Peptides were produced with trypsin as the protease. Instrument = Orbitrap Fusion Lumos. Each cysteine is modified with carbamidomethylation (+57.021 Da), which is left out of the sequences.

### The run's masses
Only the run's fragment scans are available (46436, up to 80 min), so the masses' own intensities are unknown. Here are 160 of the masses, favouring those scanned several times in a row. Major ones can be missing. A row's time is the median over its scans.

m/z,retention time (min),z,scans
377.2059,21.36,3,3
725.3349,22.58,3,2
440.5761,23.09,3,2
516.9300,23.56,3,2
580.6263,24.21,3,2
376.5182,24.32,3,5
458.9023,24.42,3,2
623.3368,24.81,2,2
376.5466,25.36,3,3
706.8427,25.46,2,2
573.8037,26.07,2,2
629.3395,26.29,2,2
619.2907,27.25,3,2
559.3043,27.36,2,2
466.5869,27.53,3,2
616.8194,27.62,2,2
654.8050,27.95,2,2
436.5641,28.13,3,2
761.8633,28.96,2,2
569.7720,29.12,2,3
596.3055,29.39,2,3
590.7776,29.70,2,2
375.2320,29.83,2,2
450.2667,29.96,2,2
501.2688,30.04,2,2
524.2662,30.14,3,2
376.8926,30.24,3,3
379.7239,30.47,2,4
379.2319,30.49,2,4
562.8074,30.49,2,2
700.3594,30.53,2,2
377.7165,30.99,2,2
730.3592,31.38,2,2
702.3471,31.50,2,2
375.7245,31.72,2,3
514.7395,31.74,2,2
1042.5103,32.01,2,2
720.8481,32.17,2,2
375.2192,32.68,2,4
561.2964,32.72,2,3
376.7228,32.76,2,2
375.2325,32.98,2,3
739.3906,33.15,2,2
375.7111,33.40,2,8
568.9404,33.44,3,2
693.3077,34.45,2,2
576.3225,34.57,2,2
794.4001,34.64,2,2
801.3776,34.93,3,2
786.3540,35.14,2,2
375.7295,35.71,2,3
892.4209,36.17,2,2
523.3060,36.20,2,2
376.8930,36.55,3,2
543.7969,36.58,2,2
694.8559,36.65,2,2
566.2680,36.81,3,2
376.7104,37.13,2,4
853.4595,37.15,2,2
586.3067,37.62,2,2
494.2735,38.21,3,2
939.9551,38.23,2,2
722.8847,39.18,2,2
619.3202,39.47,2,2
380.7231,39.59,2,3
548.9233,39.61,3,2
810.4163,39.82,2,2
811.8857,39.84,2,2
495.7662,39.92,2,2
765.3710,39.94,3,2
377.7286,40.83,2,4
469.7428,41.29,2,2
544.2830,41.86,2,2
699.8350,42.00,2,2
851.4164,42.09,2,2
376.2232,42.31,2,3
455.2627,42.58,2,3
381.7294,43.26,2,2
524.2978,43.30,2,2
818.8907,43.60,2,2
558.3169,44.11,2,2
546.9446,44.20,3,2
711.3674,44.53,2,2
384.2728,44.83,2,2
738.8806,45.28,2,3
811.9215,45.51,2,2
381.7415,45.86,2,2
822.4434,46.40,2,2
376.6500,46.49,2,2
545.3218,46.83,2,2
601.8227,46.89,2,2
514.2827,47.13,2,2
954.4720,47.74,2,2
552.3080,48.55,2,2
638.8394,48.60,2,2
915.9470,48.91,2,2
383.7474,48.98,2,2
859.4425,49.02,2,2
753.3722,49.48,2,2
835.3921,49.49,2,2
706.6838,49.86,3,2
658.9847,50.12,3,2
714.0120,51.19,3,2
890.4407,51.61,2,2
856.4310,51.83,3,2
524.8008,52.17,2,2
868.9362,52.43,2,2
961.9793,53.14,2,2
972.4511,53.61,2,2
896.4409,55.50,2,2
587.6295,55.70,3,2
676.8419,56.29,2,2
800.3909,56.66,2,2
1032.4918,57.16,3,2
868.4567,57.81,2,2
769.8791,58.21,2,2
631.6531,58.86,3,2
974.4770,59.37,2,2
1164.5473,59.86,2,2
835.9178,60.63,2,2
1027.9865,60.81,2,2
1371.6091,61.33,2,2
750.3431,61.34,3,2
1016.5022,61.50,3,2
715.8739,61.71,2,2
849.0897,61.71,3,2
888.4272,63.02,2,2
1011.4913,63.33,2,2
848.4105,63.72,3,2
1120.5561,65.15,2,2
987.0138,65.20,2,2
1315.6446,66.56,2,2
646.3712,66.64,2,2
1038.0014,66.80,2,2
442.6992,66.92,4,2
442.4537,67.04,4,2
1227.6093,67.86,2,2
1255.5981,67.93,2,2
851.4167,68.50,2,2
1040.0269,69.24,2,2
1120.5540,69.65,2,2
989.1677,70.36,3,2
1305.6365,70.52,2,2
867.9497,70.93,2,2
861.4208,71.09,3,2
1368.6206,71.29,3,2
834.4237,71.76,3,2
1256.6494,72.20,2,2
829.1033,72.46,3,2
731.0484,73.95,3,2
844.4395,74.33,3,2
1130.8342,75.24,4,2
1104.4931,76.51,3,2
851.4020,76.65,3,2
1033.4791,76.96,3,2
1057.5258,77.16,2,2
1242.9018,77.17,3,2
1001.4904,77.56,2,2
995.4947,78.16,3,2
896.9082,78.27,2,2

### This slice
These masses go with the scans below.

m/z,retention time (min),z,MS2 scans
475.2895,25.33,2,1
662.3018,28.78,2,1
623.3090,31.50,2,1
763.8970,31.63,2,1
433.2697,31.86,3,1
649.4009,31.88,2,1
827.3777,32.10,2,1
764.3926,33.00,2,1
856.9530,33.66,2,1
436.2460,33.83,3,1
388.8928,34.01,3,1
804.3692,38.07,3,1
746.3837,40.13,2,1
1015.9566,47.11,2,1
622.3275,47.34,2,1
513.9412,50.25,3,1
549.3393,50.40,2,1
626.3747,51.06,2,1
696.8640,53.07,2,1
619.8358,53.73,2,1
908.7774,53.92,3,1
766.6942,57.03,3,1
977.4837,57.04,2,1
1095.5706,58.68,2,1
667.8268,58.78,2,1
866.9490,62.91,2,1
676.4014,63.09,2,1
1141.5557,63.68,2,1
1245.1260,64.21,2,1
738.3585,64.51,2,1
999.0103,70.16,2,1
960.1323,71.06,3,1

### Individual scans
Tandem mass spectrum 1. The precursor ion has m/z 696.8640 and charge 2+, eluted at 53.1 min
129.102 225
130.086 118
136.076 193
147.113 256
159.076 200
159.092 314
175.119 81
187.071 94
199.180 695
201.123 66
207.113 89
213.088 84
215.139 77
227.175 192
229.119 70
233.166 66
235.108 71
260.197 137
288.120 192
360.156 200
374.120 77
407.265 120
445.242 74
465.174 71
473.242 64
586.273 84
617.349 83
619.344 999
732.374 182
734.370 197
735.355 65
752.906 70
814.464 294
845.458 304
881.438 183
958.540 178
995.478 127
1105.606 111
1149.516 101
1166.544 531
ID: no peptide assigned

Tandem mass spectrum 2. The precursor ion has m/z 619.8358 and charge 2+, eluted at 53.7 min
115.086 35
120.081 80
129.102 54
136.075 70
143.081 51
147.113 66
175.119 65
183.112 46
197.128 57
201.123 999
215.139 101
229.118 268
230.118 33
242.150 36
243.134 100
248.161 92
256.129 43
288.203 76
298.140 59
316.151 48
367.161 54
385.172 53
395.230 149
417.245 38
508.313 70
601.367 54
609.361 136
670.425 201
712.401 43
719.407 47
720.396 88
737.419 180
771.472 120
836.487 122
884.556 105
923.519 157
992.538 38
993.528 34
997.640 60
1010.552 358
ID: DLSSVQTLFTK
Probability correct: 99%
Ion assignments:
immonium F 120.08
y1-H2O+ 129.10
y1+ 147.11
internal-TL-H2O 197.13
a2+ 201.12
internal-TL 215.14
b2+ 229.12
y2+ 248.16
b3-H2O+ 298.14
b3+ 316.15
b4-H2O+ 385.17
y3+ 395.23
y4+ 508.31
y5+ 609.36
y6-H2O+ 719.41
y6-NH3+ 720.40
y6+ 737.42
y7+ 836.49
y8+ 923.52
y9-H2O+ 992.54
y9-NH3+ 993.53
y9+ 1010.55
Further peaks fit a co-eluting peptide: ELLLTPVVISR [z=2] - y1+ 175.12, b2+ 243.13, y6+ 670.43, y7+ 771.47, y8+ 884.56, y9+ 997.64

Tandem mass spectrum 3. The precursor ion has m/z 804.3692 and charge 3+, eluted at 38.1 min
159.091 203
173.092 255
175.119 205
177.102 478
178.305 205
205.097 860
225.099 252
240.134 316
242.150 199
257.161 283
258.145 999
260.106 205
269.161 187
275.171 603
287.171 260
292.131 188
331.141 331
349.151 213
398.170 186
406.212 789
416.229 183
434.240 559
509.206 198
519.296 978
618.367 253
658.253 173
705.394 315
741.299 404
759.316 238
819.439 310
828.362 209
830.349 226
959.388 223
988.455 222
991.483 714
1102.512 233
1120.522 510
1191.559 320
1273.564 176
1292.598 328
ID: FGSGIAGSHSSMTAEGDNSVLMQK
Probability correct: 99%
Ion assignments:
internal-TA 173.09
a2+ 177.10
b2+ 205.10
internal-SH 225.10
internal-GIA 242.15
y2-H2O+ 257.16
y2-NH3+ 258.15
internal-MQ 260.11
y2+ 275.17
b3+ 292.13
b4-H2O+ 331.14
b4+ 349.15
y3+ 406.21
y4+ 519.30
y5+ 618.37
y6+ 705.39
y7+ 819.44
b11+ 988.46
y9+ 991.48
y10-H2O+ 1102.51
y10+ 1120.52
y11+ 1191.56
b14-H2O+ 1273.56
y12+ 1292.60

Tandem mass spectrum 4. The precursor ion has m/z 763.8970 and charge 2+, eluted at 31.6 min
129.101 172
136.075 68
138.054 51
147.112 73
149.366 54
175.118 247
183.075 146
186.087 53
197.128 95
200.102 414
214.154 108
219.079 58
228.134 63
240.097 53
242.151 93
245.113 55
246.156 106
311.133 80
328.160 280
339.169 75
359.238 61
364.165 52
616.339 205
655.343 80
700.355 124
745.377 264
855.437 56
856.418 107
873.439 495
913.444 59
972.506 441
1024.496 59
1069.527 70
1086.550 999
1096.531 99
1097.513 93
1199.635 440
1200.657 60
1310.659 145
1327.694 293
ID: AQQINVQEQEIAR
Probability correct: 99%
Ion assignments:
y1+ 175.12
b2-NH3+ 183.08
b2+ 200.10
internal-QI-CO 214.15
internal-IN 228.13
internal-QI 242.15
y2+ 246.16
b3-NH3+ 311.13
b3+ 328.16
y3+ 359.24
y5+ 616.34
y11-H2O++ 655.34
y6+ 745.38
y7-NH3+ 856.42
y7+ 873.44
y8+ 972.51
y9-NH3+ 1069.53
y9+ 1086.55
y10+ 1199.64
y11-NH3+ 1310.66
y11+ 1327.69

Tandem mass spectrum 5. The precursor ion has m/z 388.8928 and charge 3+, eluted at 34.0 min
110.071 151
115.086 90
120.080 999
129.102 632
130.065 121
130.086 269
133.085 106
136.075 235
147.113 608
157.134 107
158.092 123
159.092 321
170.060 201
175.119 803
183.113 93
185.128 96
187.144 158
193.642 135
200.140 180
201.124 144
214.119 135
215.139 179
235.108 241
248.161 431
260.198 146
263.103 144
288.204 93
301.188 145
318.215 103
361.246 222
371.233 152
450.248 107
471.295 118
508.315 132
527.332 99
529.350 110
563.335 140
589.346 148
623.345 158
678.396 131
ID: KATIGADFLTK
Probability correct: 99%
Ion assignments:
immonium F 120.08
y1-H2O+ 129.10
y1-NH3+ 130.09
y1+ 147.11
b2-NH3+ 183.11
b2+ 200.14
y2+ 248.16
b3+ 301.19
y3+ 361.25
b5+ 471.30
y4+ 508.32
y5+ 623.35

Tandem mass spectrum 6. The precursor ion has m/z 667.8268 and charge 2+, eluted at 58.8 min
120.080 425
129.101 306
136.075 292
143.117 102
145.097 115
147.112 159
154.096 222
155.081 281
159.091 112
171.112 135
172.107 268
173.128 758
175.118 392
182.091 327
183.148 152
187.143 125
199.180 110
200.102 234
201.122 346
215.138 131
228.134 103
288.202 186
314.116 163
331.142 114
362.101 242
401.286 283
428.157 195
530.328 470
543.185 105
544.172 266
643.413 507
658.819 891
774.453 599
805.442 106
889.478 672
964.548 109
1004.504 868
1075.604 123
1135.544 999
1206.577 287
ID: not identified

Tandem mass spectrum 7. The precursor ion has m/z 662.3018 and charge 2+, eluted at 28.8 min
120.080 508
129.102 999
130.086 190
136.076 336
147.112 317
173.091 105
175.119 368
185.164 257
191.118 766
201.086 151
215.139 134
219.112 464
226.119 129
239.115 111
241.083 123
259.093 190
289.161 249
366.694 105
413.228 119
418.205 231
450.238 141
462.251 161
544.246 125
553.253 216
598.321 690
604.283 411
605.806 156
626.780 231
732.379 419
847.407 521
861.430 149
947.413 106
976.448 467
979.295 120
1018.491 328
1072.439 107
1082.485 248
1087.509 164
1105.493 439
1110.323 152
ID: AFEEDKWEGGR
Probability correct: 99%
Ion assignments:
immonium F 120.08
y1+ 175.12
a2+ 191.12
b2+ 219.11
internal-EE-H2O 241.08
internal-EE 259.09
y3+ 289.16
y6++ 366.69
y4+ 418.21
y9-H2O++ 544.25
y9++ 553.25
y5+ 604.28
y10++ 626.78
y6+ 732.38
y7+ 847.41
y8+ 976.45
y9+ 1105.49

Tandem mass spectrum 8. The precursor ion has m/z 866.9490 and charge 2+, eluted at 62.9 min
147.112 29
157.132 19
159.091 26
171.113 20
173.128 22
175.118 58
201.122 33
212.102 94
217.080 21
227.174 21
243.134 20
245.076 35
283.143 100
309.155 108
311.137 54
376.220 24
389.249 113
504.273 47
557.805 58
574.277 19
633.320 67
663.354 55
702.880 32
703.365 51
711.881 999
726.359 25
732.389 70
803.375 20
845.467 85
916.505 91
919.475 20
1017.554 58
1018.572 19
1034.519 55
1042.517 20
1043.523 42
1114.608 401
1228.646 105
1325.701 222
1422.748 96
ID: FYPPNPTALVEDITR
Probability correct: 99%
Ion assignments:
y1+ 175.12
internal-PN 212.10
internal-ED-CO 217.08
internal-ED 245.08
a2+ 283.14
internal-PPN 309.16
b2+ 311.14
y3+ 389.25
y4+ 504.27
y10++ 557.81
y5+ 633.32
y12++ 663.35
y13-H2O++ 702.88
y13-NH3++ 703.37
y13++ 711.88
y6+ 732.39
y7+ 845.47
y8+ 916.51
y9+ 1017.55
y10+ 1114.61
y11+ 1228.65
y12+ 1325.70
y13+ 1422.75

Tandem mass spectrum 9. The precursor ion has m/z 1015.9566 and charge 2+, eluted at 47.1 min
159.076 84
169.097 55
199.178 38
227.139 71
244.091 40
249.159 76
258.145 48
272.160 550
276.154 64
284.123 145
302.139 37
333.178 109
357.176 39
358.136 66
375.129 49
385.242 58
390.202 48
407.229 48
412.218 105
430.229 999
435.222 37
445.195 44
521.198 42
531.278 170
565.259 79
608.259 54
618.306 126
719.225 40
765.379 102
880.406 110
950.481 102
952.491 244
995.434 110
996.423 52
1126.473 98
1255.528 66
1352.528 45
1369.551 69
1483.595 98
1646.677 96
ID: TGIIYNNEMDDFSTPGEK
Probability correct: 99%
Ion assignments:
b2+ 159.08
internal-NE 244.09
y2-H2O+ 258.15
b3+ 272.16
y2+ 276.15
internal-PGE 284.12
y3+ 333.18
internal-NNE 358.14
b4+ 385.24
y4-H2O+ 412.22
y4+ 430.23
internal-YNNE 521.20
y5+ 531.28
y6+ 618.31
y7+ 765.38
y8+ 880.41
y9+ 995.43
y10+ 1126.47
y11+ 1255.53
y12-NH3+ 1352.53
y12+ 1369.55
y13+ 1483.60
y14+ 1646.68

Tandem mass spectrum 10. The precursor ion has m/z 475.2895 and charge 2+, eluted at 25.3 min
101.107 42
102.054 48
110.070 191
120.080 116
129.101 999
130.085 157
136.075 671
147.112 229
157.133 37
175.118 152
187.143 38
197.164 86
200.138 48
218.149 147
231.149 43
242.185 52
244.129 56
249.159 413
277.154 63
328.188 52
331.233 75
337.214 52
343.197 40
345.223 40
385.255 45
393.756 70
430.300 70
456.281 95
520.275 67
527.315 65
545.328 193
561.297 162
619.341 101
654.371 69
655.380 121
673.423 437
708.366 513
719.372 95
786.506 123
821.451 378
ID: YLKDVIAK
Probability correct: 99%
Ion assignments:
immonium K 101.11
y1-H2O+ 129.10
y1-NH3+ 130.09
immonium Y 136.08
y1+ 147.11
y2-H2O+ 200.14
y2+ 218.15
internal-LK 242.19
internal-KD 244.13
a2+ 249.16
b2+ 277.15
internal-DVI 328.19
y3+ 331.23
y6++ 337.21
internal-KDV 343.20
y7++ 393.76
y4+ 430.30
internal-LKDV 456.28
b4+ 520.28
y5-H2O+ 527.32
y5+ 545.33
b5+ 619.34
y6+ 673.42
y7+ 786.51

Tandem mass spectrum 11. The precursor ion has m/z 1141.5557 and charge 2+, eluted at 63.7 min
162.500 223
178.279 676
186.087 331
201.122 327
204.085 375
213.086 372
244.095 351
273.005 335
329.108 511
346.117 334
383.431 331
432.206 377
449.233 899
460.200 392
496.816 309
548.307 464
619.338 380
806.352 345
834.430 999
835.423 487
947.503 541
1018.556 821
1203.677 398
ID: SDSGITEDQFALALSQAVGSTGK
Probability correct: 90%
Ion assignments:
internal-LS 201.12
b4-H2O+ 329.11
y5-NH3+ 432.21
y5+ 449.23
b5+ 460.20
y6+ 548.31
y7+ 619.34
y9+ 834.43
y10+ 947.50
y11+ 1018.56

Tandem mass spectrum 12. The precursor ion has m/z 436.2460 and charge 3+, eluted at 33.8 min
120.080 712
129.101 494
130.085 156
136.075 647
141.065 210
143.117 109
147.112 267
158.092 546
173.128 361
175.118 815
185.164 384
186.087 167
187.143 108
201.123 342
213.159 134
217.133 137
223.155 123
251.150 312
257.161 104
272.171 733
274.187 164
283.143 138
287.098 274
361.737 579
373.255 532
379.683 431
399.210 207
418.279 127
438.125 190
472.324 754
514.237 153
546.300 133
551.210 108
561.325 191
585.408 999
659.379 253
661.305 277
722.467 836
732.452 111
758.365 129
ID: NAGNDIHLVVVR
Probability correct: 99%
Ion assignments:
a2+ 158.09
y1+ 175.12
internal-LV-CO 185.16
b2+ 186.09
internal-LV 213.16
internal-IH-CO 223.16
internal-IH 251.15
y2-NH3+ 257.16
y2+ 274.19
internal-GND 287.10
y6++ 361.74
y3+ 373.26
y7++ 418.28
y4+ 472.32
y10++ 561.33
y5+ 585.41
y6+ 722.47

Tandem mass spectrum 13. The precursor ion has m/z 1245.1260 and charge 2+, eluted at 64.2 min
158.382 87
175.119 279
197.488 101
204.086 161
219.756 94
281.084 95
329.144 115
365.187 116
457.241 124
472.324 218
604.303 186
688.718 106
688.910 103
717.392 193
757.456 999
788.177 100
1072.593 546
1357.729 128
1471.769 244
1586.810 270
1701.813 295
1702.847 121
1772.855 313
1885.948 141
ID: KQEAFLADDNLGDSLDGVEALIR
Probability correct: 99%
Ion assignments:
y1+ 175.12
internal-QEA 329.14
b4+ 457.24
y4+ 472.32
b5+ 604.30
b6+ 717.39
y7+ 757.46
y10+ 1072.59
y13+ 1357.73
y14+ 1471.77
y15+ 1586.81
y16+ 1701.81
y17+ 1772.86
y18+ 1885.95

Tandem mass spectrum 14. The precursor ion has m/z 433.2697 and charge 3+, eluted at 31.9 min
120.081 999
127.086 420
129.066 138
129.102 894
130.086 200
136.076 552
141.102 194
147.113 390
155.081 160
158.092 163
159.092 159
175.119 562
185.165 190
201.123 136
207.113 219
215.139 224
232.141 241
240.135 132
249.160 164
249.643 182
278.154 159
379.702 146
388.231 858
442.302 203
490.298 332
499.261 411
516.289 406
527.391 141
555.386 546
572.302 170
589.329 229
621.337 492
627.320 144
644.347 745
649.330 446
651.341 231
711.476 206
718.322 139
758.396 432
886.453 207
ID: KTLVLVGAQGVGR
Probability correct: 99%
Ion assignments:
y1-NH3+ 158.09
y1+ 175.12
y2+ 232.14
y4+ 388.23
b4+ 442.30
y5-NH3+ 499.26
y5+ 516.29
a5+ 527.39
b5+ 555.39
y7-NH3+ 627.32
y7+ 644.35
b7+ 711.48

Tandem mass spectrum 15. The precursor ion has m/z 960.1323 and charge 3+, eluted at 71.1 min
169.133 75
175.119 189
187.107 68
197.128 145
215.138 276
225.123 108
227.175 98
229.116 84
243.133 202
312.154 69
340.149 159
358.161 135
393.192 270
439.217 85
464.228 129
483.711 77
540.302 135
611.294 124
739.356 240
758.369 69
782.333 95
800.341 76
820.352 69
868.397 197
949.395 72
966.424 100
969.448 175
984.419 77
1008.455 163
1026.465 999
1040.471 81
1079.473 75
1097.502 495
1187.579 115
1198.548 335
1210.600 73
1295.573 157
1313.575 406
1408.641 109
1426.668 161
ID: EIDVDNNPSILEILDTAGTEQFASMR
Probability correct: 99%
Ion assignments:
y1+ 175.12
a2+ 215.14
b2-H2O+ 225.12
internal-IL 227.18
internal-ID 229.12
b2+ 243.13
b3-H2O+ 340.15
b3+ 358.16
y3+ 393.19
b4-H2O+ 439.22
y4+ 464.23
internal-PSILE 540.30
y5+ 611.29
y6+ 739.36
b7-H2O+ 782.33
b7+ 800.34
y7+ 868.40
b9-H2O+ 966.42
y8+ 969.45
b9+ 984.42
y9-H2O+ 1008.46
y9+ 1026.47
b10+ 1097.50
y11+ 1198.55
b11+ 1210.60
y12-H2O+ 1295.57
y12+ 1313.58
y13-H2O+ 1408.64
y13+ 1426.67

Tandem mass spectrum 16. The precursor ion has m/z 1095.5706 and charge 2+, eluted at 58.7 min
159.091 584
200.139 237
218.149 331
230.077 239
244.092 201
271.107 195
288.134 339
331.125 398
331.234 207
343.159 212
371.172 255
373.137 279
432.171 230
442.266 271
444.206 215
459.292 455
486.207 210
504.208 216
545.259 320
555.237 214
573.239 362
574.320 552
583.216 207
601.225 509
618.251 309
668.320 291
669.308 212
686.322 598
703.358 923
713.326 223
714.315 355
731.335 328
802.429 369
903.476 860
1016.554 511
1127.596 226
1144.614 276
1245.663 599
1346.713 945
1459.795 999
ID: unassigned

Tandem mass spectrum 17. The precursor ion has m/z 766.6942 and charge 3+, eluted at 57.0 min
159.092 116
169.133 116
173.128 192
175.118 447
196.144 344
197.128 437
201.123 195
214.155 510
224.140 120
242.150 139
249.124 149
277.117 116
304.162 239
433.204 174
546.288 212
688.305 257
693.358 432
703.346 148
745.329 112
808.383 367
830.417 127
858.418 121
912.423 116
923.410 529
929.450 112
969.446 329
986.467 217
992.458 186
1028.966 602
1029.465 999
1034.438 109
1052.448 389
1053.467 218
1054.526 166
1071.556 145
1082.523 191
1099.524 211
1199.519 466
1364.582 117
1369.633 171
ID: QLPFRGDDGIFEDDFIEER
Probability correct: 99%
Ion assignments:
y1+ 175.12
a2+ 214.16
b2-H2O+ 224.14
b2+ 242.15
internal-FE-CO 249.12
internal-FE 277.12
y2+ 304.16
y3+ 433.20
y4+ 546.29
internal-PFRGDD 688.31
y5+ 693.36
y6+ 808.38
b8-NH3+ 912.42
y7+ 923.41
b8+ 929.45
b9-NH3+ 969.45
b9+ 986.47
y17++ 1028.97
y17++ isotope 1029.47
y8-H2O+ 1034.44
y8+ 1052.45
b18-H2O++ 1053.47
b10-NH3+ 1082.52
y9+ 1199.52
y11+ 1369.63

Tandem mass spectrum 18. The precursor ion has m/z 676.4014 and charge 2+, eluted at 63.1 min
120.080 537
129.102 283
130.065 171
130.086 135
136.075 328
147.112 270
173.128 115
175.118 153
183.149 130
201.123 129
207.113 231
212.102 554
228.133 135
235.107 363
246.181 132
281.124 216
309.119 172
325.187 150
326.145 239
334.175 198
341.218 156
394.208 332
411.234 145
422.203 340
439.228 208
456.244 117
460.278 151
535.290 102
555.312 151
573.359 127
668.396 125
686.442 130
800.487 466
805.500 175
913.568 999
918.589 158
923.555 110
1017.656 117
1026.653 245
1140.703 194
ID: GGPNIINLLDVVK
Probability correct: 99%
Ion assignments:
y1-H2O+ 129.10
y1-NH3+ 130.09
y1+ 147.11
b3+ 212.10
internal-NI 228.13
y2+ 246.18
b4-NH3+ 309.12
internal-PNI 325.19
b4+ 326.15
internal-NII 341.22
a5+ 411.23
b5-NH3+ 422.20
b5+ 439.23
internal-NLLD 456.24
y4+ 460.28
b6-NH3+ 535.29
y5+ 573.36
y6+ 686.44
y7+ 800.49
y8+ 913.57
y9+ 1026.65
y10+ 1140.70

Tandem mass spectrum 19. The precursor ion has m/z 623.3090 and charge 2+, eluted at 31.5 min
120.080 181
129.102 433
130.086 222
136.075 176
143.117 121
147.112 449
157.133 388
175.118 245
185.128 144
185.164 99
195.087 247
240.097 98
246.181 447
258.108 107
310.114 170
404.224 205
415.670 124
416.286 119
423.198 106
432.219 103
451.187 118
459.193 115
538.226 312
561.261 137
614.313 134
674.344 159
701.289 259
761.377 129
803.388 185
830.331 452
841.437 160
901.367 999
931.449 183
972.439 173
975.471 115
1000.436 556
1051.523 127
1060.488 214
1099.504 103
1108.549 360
ID: HGDIDYEAVVK
Probability correct: 99%
Ion assignments:
y1-H2O+ 129.10
y1-NH3+ 130.09
immonium Y 136.08
y1+ 147.11
b2+ 195.09
y2+ 246.18
b3+ 310.11
b7++ 415.67
y4+ 416.29
b4+ 423.20
b8++ 451.19
b5+ 538.23
b6+ 701.29
b7+ 830.33
b8+ 901.37
a9+ 972.44
b9+ 1000.44
y9+ 1051.52
b10+ 1099.50
y10+ 1108.55

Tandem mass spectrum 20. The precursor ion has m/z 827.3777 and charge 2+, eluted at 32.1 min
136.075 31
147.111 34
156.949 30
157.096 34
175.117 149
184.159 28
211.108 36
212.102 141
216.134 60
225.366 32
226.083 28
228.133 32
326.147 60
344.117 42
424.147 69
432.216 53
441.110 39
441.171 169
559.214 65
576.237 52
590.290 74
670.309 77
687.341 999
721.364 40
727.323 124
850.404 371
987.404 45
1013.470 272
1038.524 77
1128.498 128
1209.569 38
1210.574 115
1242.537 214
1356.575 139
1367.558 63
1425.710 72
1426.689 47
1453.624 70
ID: LSPNNDYYPGTQER
Probability correct: 99%
Ion assignments:
immonium Y 136.08
y1+ 175.12
internal-PN 212.10
internal-PNN 326.15
internal-NND 344.12
y3+ 432.22
internal-PNND 441.17
y5+ 590.29
y6-NH3+ 670.31
y6+ 687.34
y12++ 727.32
y7+ 850.40
y8+ 1013.47
y9+ 1128.50
y10+ 1242.54
y11+ 1356.58
y12+ 1453.62

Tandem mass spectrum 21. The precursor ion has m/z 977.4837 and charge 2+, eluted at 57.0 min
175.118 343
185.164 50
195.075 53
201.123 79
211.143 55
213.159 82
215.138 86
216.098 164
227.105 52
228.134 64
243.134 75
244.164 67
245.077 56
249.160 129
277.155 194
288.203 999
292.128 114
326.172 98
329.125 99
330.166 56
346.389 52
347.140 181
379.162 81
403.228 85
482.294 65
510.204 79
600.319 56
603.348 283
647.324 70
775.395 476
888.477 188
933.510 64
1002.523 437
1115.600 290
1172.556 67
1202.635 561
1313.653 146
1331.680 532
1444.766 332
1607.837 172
ID: MSQYLDTLNIGDTVDIR
Probability correct: 99%
Ion assignments:
y1+ 175.12
internal-TV 201.12
internal-TL 215.14
internal-SQ 216.10
internal-LN 228.13
internal-YL-CO 249.16
internal-YL 277.16
y2+ 288.20
internal-QY 292.13
b3-H2O+ 329.13
internal-LDT 330.17
b3+ 347.14
internal-SQY 379.16
y3+ 403.23
b4+ 510.20
y11-NH3++ 600.32
y5+ 603.35
y7+ 775.40
y8+ 888.48
y9+ 1002.52
y10+ 1115.60
y12-H2O+ 1313.65
y12+ 1331.68
y13+ 1444.77
y14+ 1607.84

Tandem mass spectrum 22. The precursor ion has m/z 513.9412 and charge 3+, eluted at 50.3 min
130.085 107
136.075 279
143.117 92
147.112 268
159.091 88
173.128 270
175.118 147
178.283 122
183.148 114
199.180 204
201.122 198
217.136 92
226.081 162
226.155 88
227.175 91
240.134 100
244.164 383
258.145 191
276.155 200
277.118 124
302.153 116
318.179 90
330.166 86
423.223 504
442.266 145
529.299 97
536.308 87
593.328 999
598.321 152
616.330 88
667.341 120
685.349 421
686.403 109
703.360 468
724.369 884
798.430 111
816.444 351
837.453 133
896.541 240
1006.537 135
ID: KEALSSSLMGIFEK
Probability correct: 99%
Ion assignments:
y1-NH3+ 130.09
y1+ 147.11
internal-LS-CO 173.13
internal-LS 201.12
b2-H2O+ 240.13
b2+ 258.15
y2+ 276.16
internal-FE 277.12
internal-LMG 302.15
internal-GIF 318.18
y3+ 423.22
b4+ 442.27
b5+ 529.30
y4+ 536.31
y5+ 593.33
b6-H2O+ 598.32
b6+ 616.33
b7-H2O+ 685.35
b7+ 703.36
y6+ 724.37
b8-H2O+ 798.43
b8+ 816.44
y7+ 837.45

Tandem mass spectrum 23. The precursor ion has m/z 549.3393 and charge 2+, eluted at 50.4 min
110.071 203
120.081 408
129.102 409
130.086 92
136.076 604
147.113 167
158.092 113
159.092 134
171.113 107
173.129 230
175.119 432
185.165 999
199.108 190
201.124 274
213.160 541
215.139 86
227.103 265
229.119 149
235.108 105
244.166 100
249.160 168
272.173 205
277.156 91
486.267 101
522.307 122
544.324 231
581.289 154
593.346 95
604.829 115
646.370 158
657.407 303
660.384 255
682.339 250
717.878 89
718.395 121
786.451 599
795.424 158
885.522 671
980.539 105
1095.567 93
ID: VLVELANALR
Probability correct: 99%
Ion assignments:
y1-NH3+ 158.09
y1+ 175.12
a2+ 185.17
internal-VE-CO 201.12
b2+ 213.16
internal-VE 229.12
y5+ 544.32
y6+ 657.41
y7+ 786.45
y8+ 885.52

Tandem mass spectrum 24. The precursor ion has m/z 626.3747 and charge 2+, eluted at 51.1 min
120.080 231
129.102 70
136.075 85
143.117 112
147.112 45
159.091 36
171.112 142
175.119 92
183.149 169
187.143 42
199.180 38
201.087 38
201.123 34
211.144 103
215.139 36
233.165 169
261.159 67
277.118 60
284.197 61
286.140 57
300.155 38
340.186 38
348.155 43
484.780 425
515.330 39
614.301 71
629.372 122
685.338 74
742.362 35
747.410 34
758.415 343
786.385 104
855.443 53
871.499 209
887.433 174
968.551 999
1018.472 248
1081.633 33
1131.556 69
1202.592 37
ID: GIIPLENLQVR
Probability correct: 99%
Ion assignments:
a2+ 143.12
b2+ 171.11
y1+ 175.12
internal-IP-CO 183.15
internal-IP 211.14
b3+ 284.20
internal-PLE 340.19
y8++ 484.78
y4+ 515.33
y5+ 629.37
y6+ 758.42
y7+ 871.50
y8+ 968.55
y9+ 1081.63

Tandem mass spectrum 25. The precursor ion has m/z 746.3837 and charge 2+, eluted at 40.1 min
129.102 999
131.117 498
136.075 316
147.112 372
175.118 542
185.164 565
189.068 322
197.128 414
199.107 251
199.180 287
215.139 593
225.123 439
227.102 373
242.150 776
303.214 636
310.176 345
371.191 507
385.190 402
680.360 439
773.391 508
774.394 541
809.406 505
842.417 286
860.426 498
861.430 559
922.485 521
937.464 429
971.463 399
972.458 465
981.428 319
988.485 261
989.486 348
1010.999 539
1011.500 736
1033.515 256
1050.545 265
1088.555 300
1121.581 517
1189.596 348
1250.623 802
ID: GMITVQSPNTQWK as its M+2 isotope
Probability correct: 90%
Ion assignments:
y1-H2O+ 129.10
y1+ 147.11
b2+ 189.07
b4-H2O+ 385.19
y6+ 773.39
y6+ isotope 774.39
y7-H2O+ 842.42
y7+ 860.43
y7+ isotope 861.43
y8-NH3+ 971.46
y8+ 988.49
y8+ isotope 989.49

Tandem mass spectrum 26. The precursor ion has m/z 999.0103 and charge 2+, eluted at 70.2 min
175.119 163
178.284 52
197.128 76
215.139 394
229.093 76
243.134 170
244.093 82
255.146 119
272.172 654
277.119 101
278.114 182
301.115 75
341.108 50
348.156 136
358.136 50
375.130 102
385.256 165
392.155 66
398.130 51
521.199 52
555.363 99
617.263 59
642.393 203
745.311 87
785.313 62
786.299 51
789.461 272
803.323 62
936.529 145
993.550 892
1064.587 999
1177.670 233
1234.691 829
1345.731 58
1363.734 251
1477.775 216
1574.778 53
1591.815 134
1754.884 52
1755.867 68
ID: EIYNNEGLAGFFSGIIPR
Probability correct: 99%
Ion assignments:
y1+ 175.12
a2+ 215.14
internal-NN 229.09
b2+ 243.13
internal-NE 244.09
y2-NH3+ 255.15
y2+ 272.17
internal-YN 278.11
internal-NEG 301.12
internal-NNE 358.14
y3+ 385.26
internal-YNN 392.16
internal-YNNE 521.20
y5+ 555.36
y6+ 642.39
b6-H2O+ 745.31
y7+ 789.46
b7-NH3+ 803.32
y8+ 936.53
y9+ 993.55
y10+ 1064.59
y11+ 1177.67
y12+ 1234.69
y13-H2O+ 1345.73
y13+ 1363.73
y14+ 1477.78
y15+ 1591.82
y16+ 1754.88

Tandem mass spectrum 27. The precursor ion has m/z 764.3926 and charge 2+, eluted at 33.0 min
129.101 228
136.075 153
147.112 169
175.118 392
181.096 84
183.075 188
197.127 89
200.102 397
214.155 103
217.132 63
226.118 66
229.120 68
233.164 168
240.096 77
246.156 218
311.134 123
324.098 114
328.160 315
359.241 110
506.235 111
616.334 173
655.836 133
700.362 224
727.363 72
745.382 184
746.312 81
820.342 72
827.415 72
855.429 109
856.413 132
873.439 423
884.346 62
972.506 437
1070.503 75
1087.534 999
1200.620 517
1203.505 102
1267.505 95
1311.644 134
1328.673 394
Compared with scan 4, the neutral mass is about 0.99 Da heavier. The peaks in common include scan 4's b3+, y1+, y2+, y3+, y5+, y6+, y7+ and y8+. Moved by the same mass: that scan's y9+ to 1087.53, y10+ to 1200.62, y11+ to 1328.67.
ID: AQQIN[Deamidated]VQEQEIAR
Probability correct: 99%
Ion assignments:
y1+ 175.12
b2-NH3+ 183.08
b2+ 200.10
y2+ 246.16
b3-NH3+ 311.13
b3+ 328.16
y3+ 359.24
y5+ 616.33
y11-H2O++ 655.84
y6+ 745.38
y7-H2O+ 855.43
y7-NH3+ 856.41
y7+ 873.44
y8+ 972.51
y9-NH3+ 1070.50
y9+ 1087.53
y10+ 1200.62
y11-NH3+ 1311.64
y11+ 1328.67

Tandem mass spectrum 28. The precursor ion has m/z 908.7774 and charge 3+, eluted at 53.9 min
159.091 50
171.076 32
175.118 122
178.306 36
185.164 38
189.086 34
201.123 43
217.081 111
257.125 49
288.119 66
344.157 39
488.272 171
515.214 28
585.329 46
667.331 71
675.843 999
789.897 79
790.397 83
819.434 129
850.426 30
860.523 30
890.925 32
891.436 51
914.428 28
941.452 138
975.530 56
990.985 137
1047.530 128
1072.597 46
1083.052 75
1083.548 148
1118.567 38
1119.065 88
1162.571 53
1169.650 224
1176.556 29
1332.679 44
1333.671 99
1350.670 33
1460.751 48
ID: TDANSAALVTSDIDPYDRPFLTGER
Probability correct: 99%
Ion assignments:
y1+ 175.12
a2+ 189.09
internal-VT 201.12
b2+ 217.08
b3+ 288.12
y3-NH3+ 344.16
y8++ 488.27
y11-NH3++ 667.33
y11++ 675.84
y13++ 789.90
y13++ isotope 790.40
y7+ 819.43
y15++ 890.93
y16++ 941.45
y8+ 975.53
y17++ 990.99
y18++ 1047.53
y19++ 1083.05
y19++ isotope 1083.55
y20++ 1118.57
y20++ isotope 1119.07
y11-H2O+ 1332.68
y11+ 1350.67

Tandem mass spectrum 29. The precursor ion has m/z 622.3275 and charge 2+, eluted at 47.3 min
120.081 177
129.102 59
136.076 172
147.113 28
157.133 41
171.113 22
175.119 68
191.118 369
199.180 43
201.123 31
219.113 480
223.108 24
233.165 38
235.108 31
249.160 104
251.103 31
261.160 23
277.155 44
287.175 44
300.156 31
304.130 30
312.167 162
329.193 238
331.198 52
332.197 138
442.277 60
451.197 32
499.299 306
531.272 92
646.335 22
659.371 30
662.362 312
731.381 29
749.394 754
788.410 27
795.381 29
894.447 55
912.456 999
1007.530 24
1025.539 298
ID: AFIYSYGLPGR
Probability correct: 99%
Ion assignments:
immonium F 120.08
immonium Y 136.08
internal-GL 171.11
y1+ 175.12
a2+ 191.12
b2+ 219.11
internal-YS-CO 223.11
internal-FI-CO 233.17
internal-IY-CO 249.16
internal-YS 251.10
internal-FI 261.16
internal-IY 277.16
y3-NH3+ 312.17
y3+ 329.19
b3+ 332.20
y4+ 442.28
y5+ 499.30
y6+ 662.36
y7-H2O+ 731.38
y7+ 749.39
y8-H2O+ 894.45
y8+ 912.46
y9-H2O+ 1007.53
y9+ 1025.54

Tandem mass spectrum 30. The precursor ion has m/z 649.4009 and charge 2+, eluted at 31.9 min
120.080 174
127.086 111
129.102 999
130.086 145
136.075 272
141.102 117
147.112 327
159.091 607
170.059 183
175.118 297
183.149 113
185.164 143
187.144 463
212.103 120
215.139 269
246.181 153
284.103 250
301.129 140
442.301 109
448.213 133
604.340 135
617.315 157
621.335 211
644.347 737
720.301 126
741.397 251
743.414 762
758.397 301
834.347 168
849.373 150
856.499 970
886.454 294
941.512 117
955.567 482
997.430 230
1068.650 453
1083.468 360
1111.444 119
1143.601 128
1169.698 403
The same neutral mass as scan 14, in a different charge state and at about the same time. Recurring here: scan 14's b4+, y1+ and y7+.
ID: KTLVLVGAQGVGR
Probability correct: 99%
Ion assignments:
y1+ 175.12
b4+ 442.30
y7+ 644.35
y8+ 743.41
y9+ 856.50
y10+ 955.57
y11+ 1068.65
y12+ 1169.70

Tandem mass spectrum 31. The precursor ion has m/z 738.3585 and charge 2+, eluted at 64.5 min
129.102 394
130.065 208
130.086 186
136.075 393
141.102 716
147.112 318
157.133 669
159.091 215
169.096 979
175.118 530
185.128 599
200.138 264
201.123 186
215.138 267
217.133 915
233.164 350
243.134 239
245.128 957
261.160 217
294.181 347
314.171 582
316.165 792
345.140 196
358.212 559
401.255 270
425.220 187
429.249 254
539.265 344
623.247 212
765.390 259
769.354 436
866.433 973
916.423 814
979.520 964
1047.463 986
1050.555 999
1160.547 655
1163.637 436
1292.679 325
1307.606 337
ID: APFLMFTENMFK
Probability correct: 99%
Ion assignments:
y1-H2O+ 129.10
y1-NH3+ 130.09
a2+ 141.10
y1+ 147.11
b2+ 169.10
y2+ 294.18
b3+ 316.17
internal-TEN 345.14
internal-PFL 358.21
a4+ 401.26
y3+ 425.22
b4+ 429.25
y4+ 539.27
y6+ 769.35
y7+ 916.42
y8+ 1047.46
y9+ 1160.55
y10+ 1307.61

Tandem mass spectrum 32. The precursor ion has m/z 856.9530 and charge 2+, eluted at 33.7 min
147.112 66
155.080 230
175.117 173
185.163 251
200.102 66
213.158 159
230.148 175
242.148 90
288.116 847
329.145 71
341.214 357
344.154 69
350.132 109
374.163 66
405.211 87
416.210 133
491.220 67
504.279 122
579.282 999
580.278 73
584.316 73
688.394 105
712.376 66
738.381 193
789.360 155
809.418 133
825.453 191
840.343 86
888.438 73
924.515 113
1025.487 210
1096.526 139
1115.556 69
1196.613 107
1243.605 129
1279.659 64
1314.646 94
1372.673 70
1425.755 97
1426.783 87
ID: VIQYLAHVSGQTKPGD
Probability correct: 99%
Ion assignments:
internal-PG 155.08
a2+ 185.16
b2+ 213.16
internal-TK 230.15
internal-IQ 242.15
y3+ 288.12
b3+ 341.21
internal-SGQT 374.16
internal-IQY 405.21
y4+ 416.21
b4+ 504.28
b6+ 688.39
y8+ 789.36
b7+ 825.45
y9+ 888.44
b8+ 924.52
y10+ 1025.49
y11+ 1096.53
b12-H2O+ 1279.66
y13+ 1372.67
b13+ 1425.76

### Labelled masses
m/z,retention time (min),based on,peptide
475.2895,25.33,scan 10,YLKDVIAK
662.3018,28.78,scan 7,AFEEDKWEGGR
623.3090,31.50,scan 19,HGDIDYEAVVK
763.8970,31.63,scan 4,AQQINVQEQEIAR
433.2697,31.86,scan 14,KTLVLVGAQGVGR
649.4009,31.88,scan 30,KTLVLVGAQGVGR
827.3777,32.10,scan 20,LSPNNDYYPGTQER
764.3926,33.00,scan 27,AQQIN[Deamidated]VQEQEIAR
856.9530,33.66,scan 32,VIQYLAHVSGQTKPGD
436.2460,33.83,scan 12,NAGNDIHLVVVR
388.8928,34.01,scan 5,KATIGADFLTK
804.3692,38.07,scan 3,FGSGIAGSHSSMTAEGDNSVLMQK
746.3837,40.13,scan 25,GMITVQSPNTQWK as its M+2 isotope
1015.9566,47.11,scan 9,TGIIYNNEMDDFSTPGEK
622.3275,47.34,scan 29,AFIYSYGLPGR
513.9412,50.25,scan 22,KEALSSSLMGIFEK
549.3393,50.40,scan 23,VLVELANALR
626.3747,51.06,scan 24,GIIPLENLQVR
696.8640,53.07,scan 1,not assigned
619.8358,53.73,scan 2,DLSSVQTLFTK
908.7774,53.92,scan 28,TDANSAALVTSDIDPYDRPFLTGER
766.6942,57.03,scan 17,QLPFRGDDGIFEDDFIEER
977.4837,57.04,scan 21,MSQYLDTLNIGDTVDIR
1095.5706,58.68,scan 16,not assigned
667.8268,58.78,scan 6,not assigned
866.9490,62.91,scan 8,FYPPNPTALVEDITR
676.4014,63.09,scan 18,GGPNIINLLDVVK
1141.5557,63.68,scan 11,SDSGITEDQFALALSQAVGSTGK
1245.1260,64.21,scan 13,KQEAFLADDNLGDSLDGVEALIR
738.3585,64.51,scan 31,APFLMFTENMFK
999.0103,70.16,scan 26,EIYNNEGLAGFFSGIIPR
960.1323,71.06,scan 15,EIDVDNNPSILEILDTAGTEQFASMR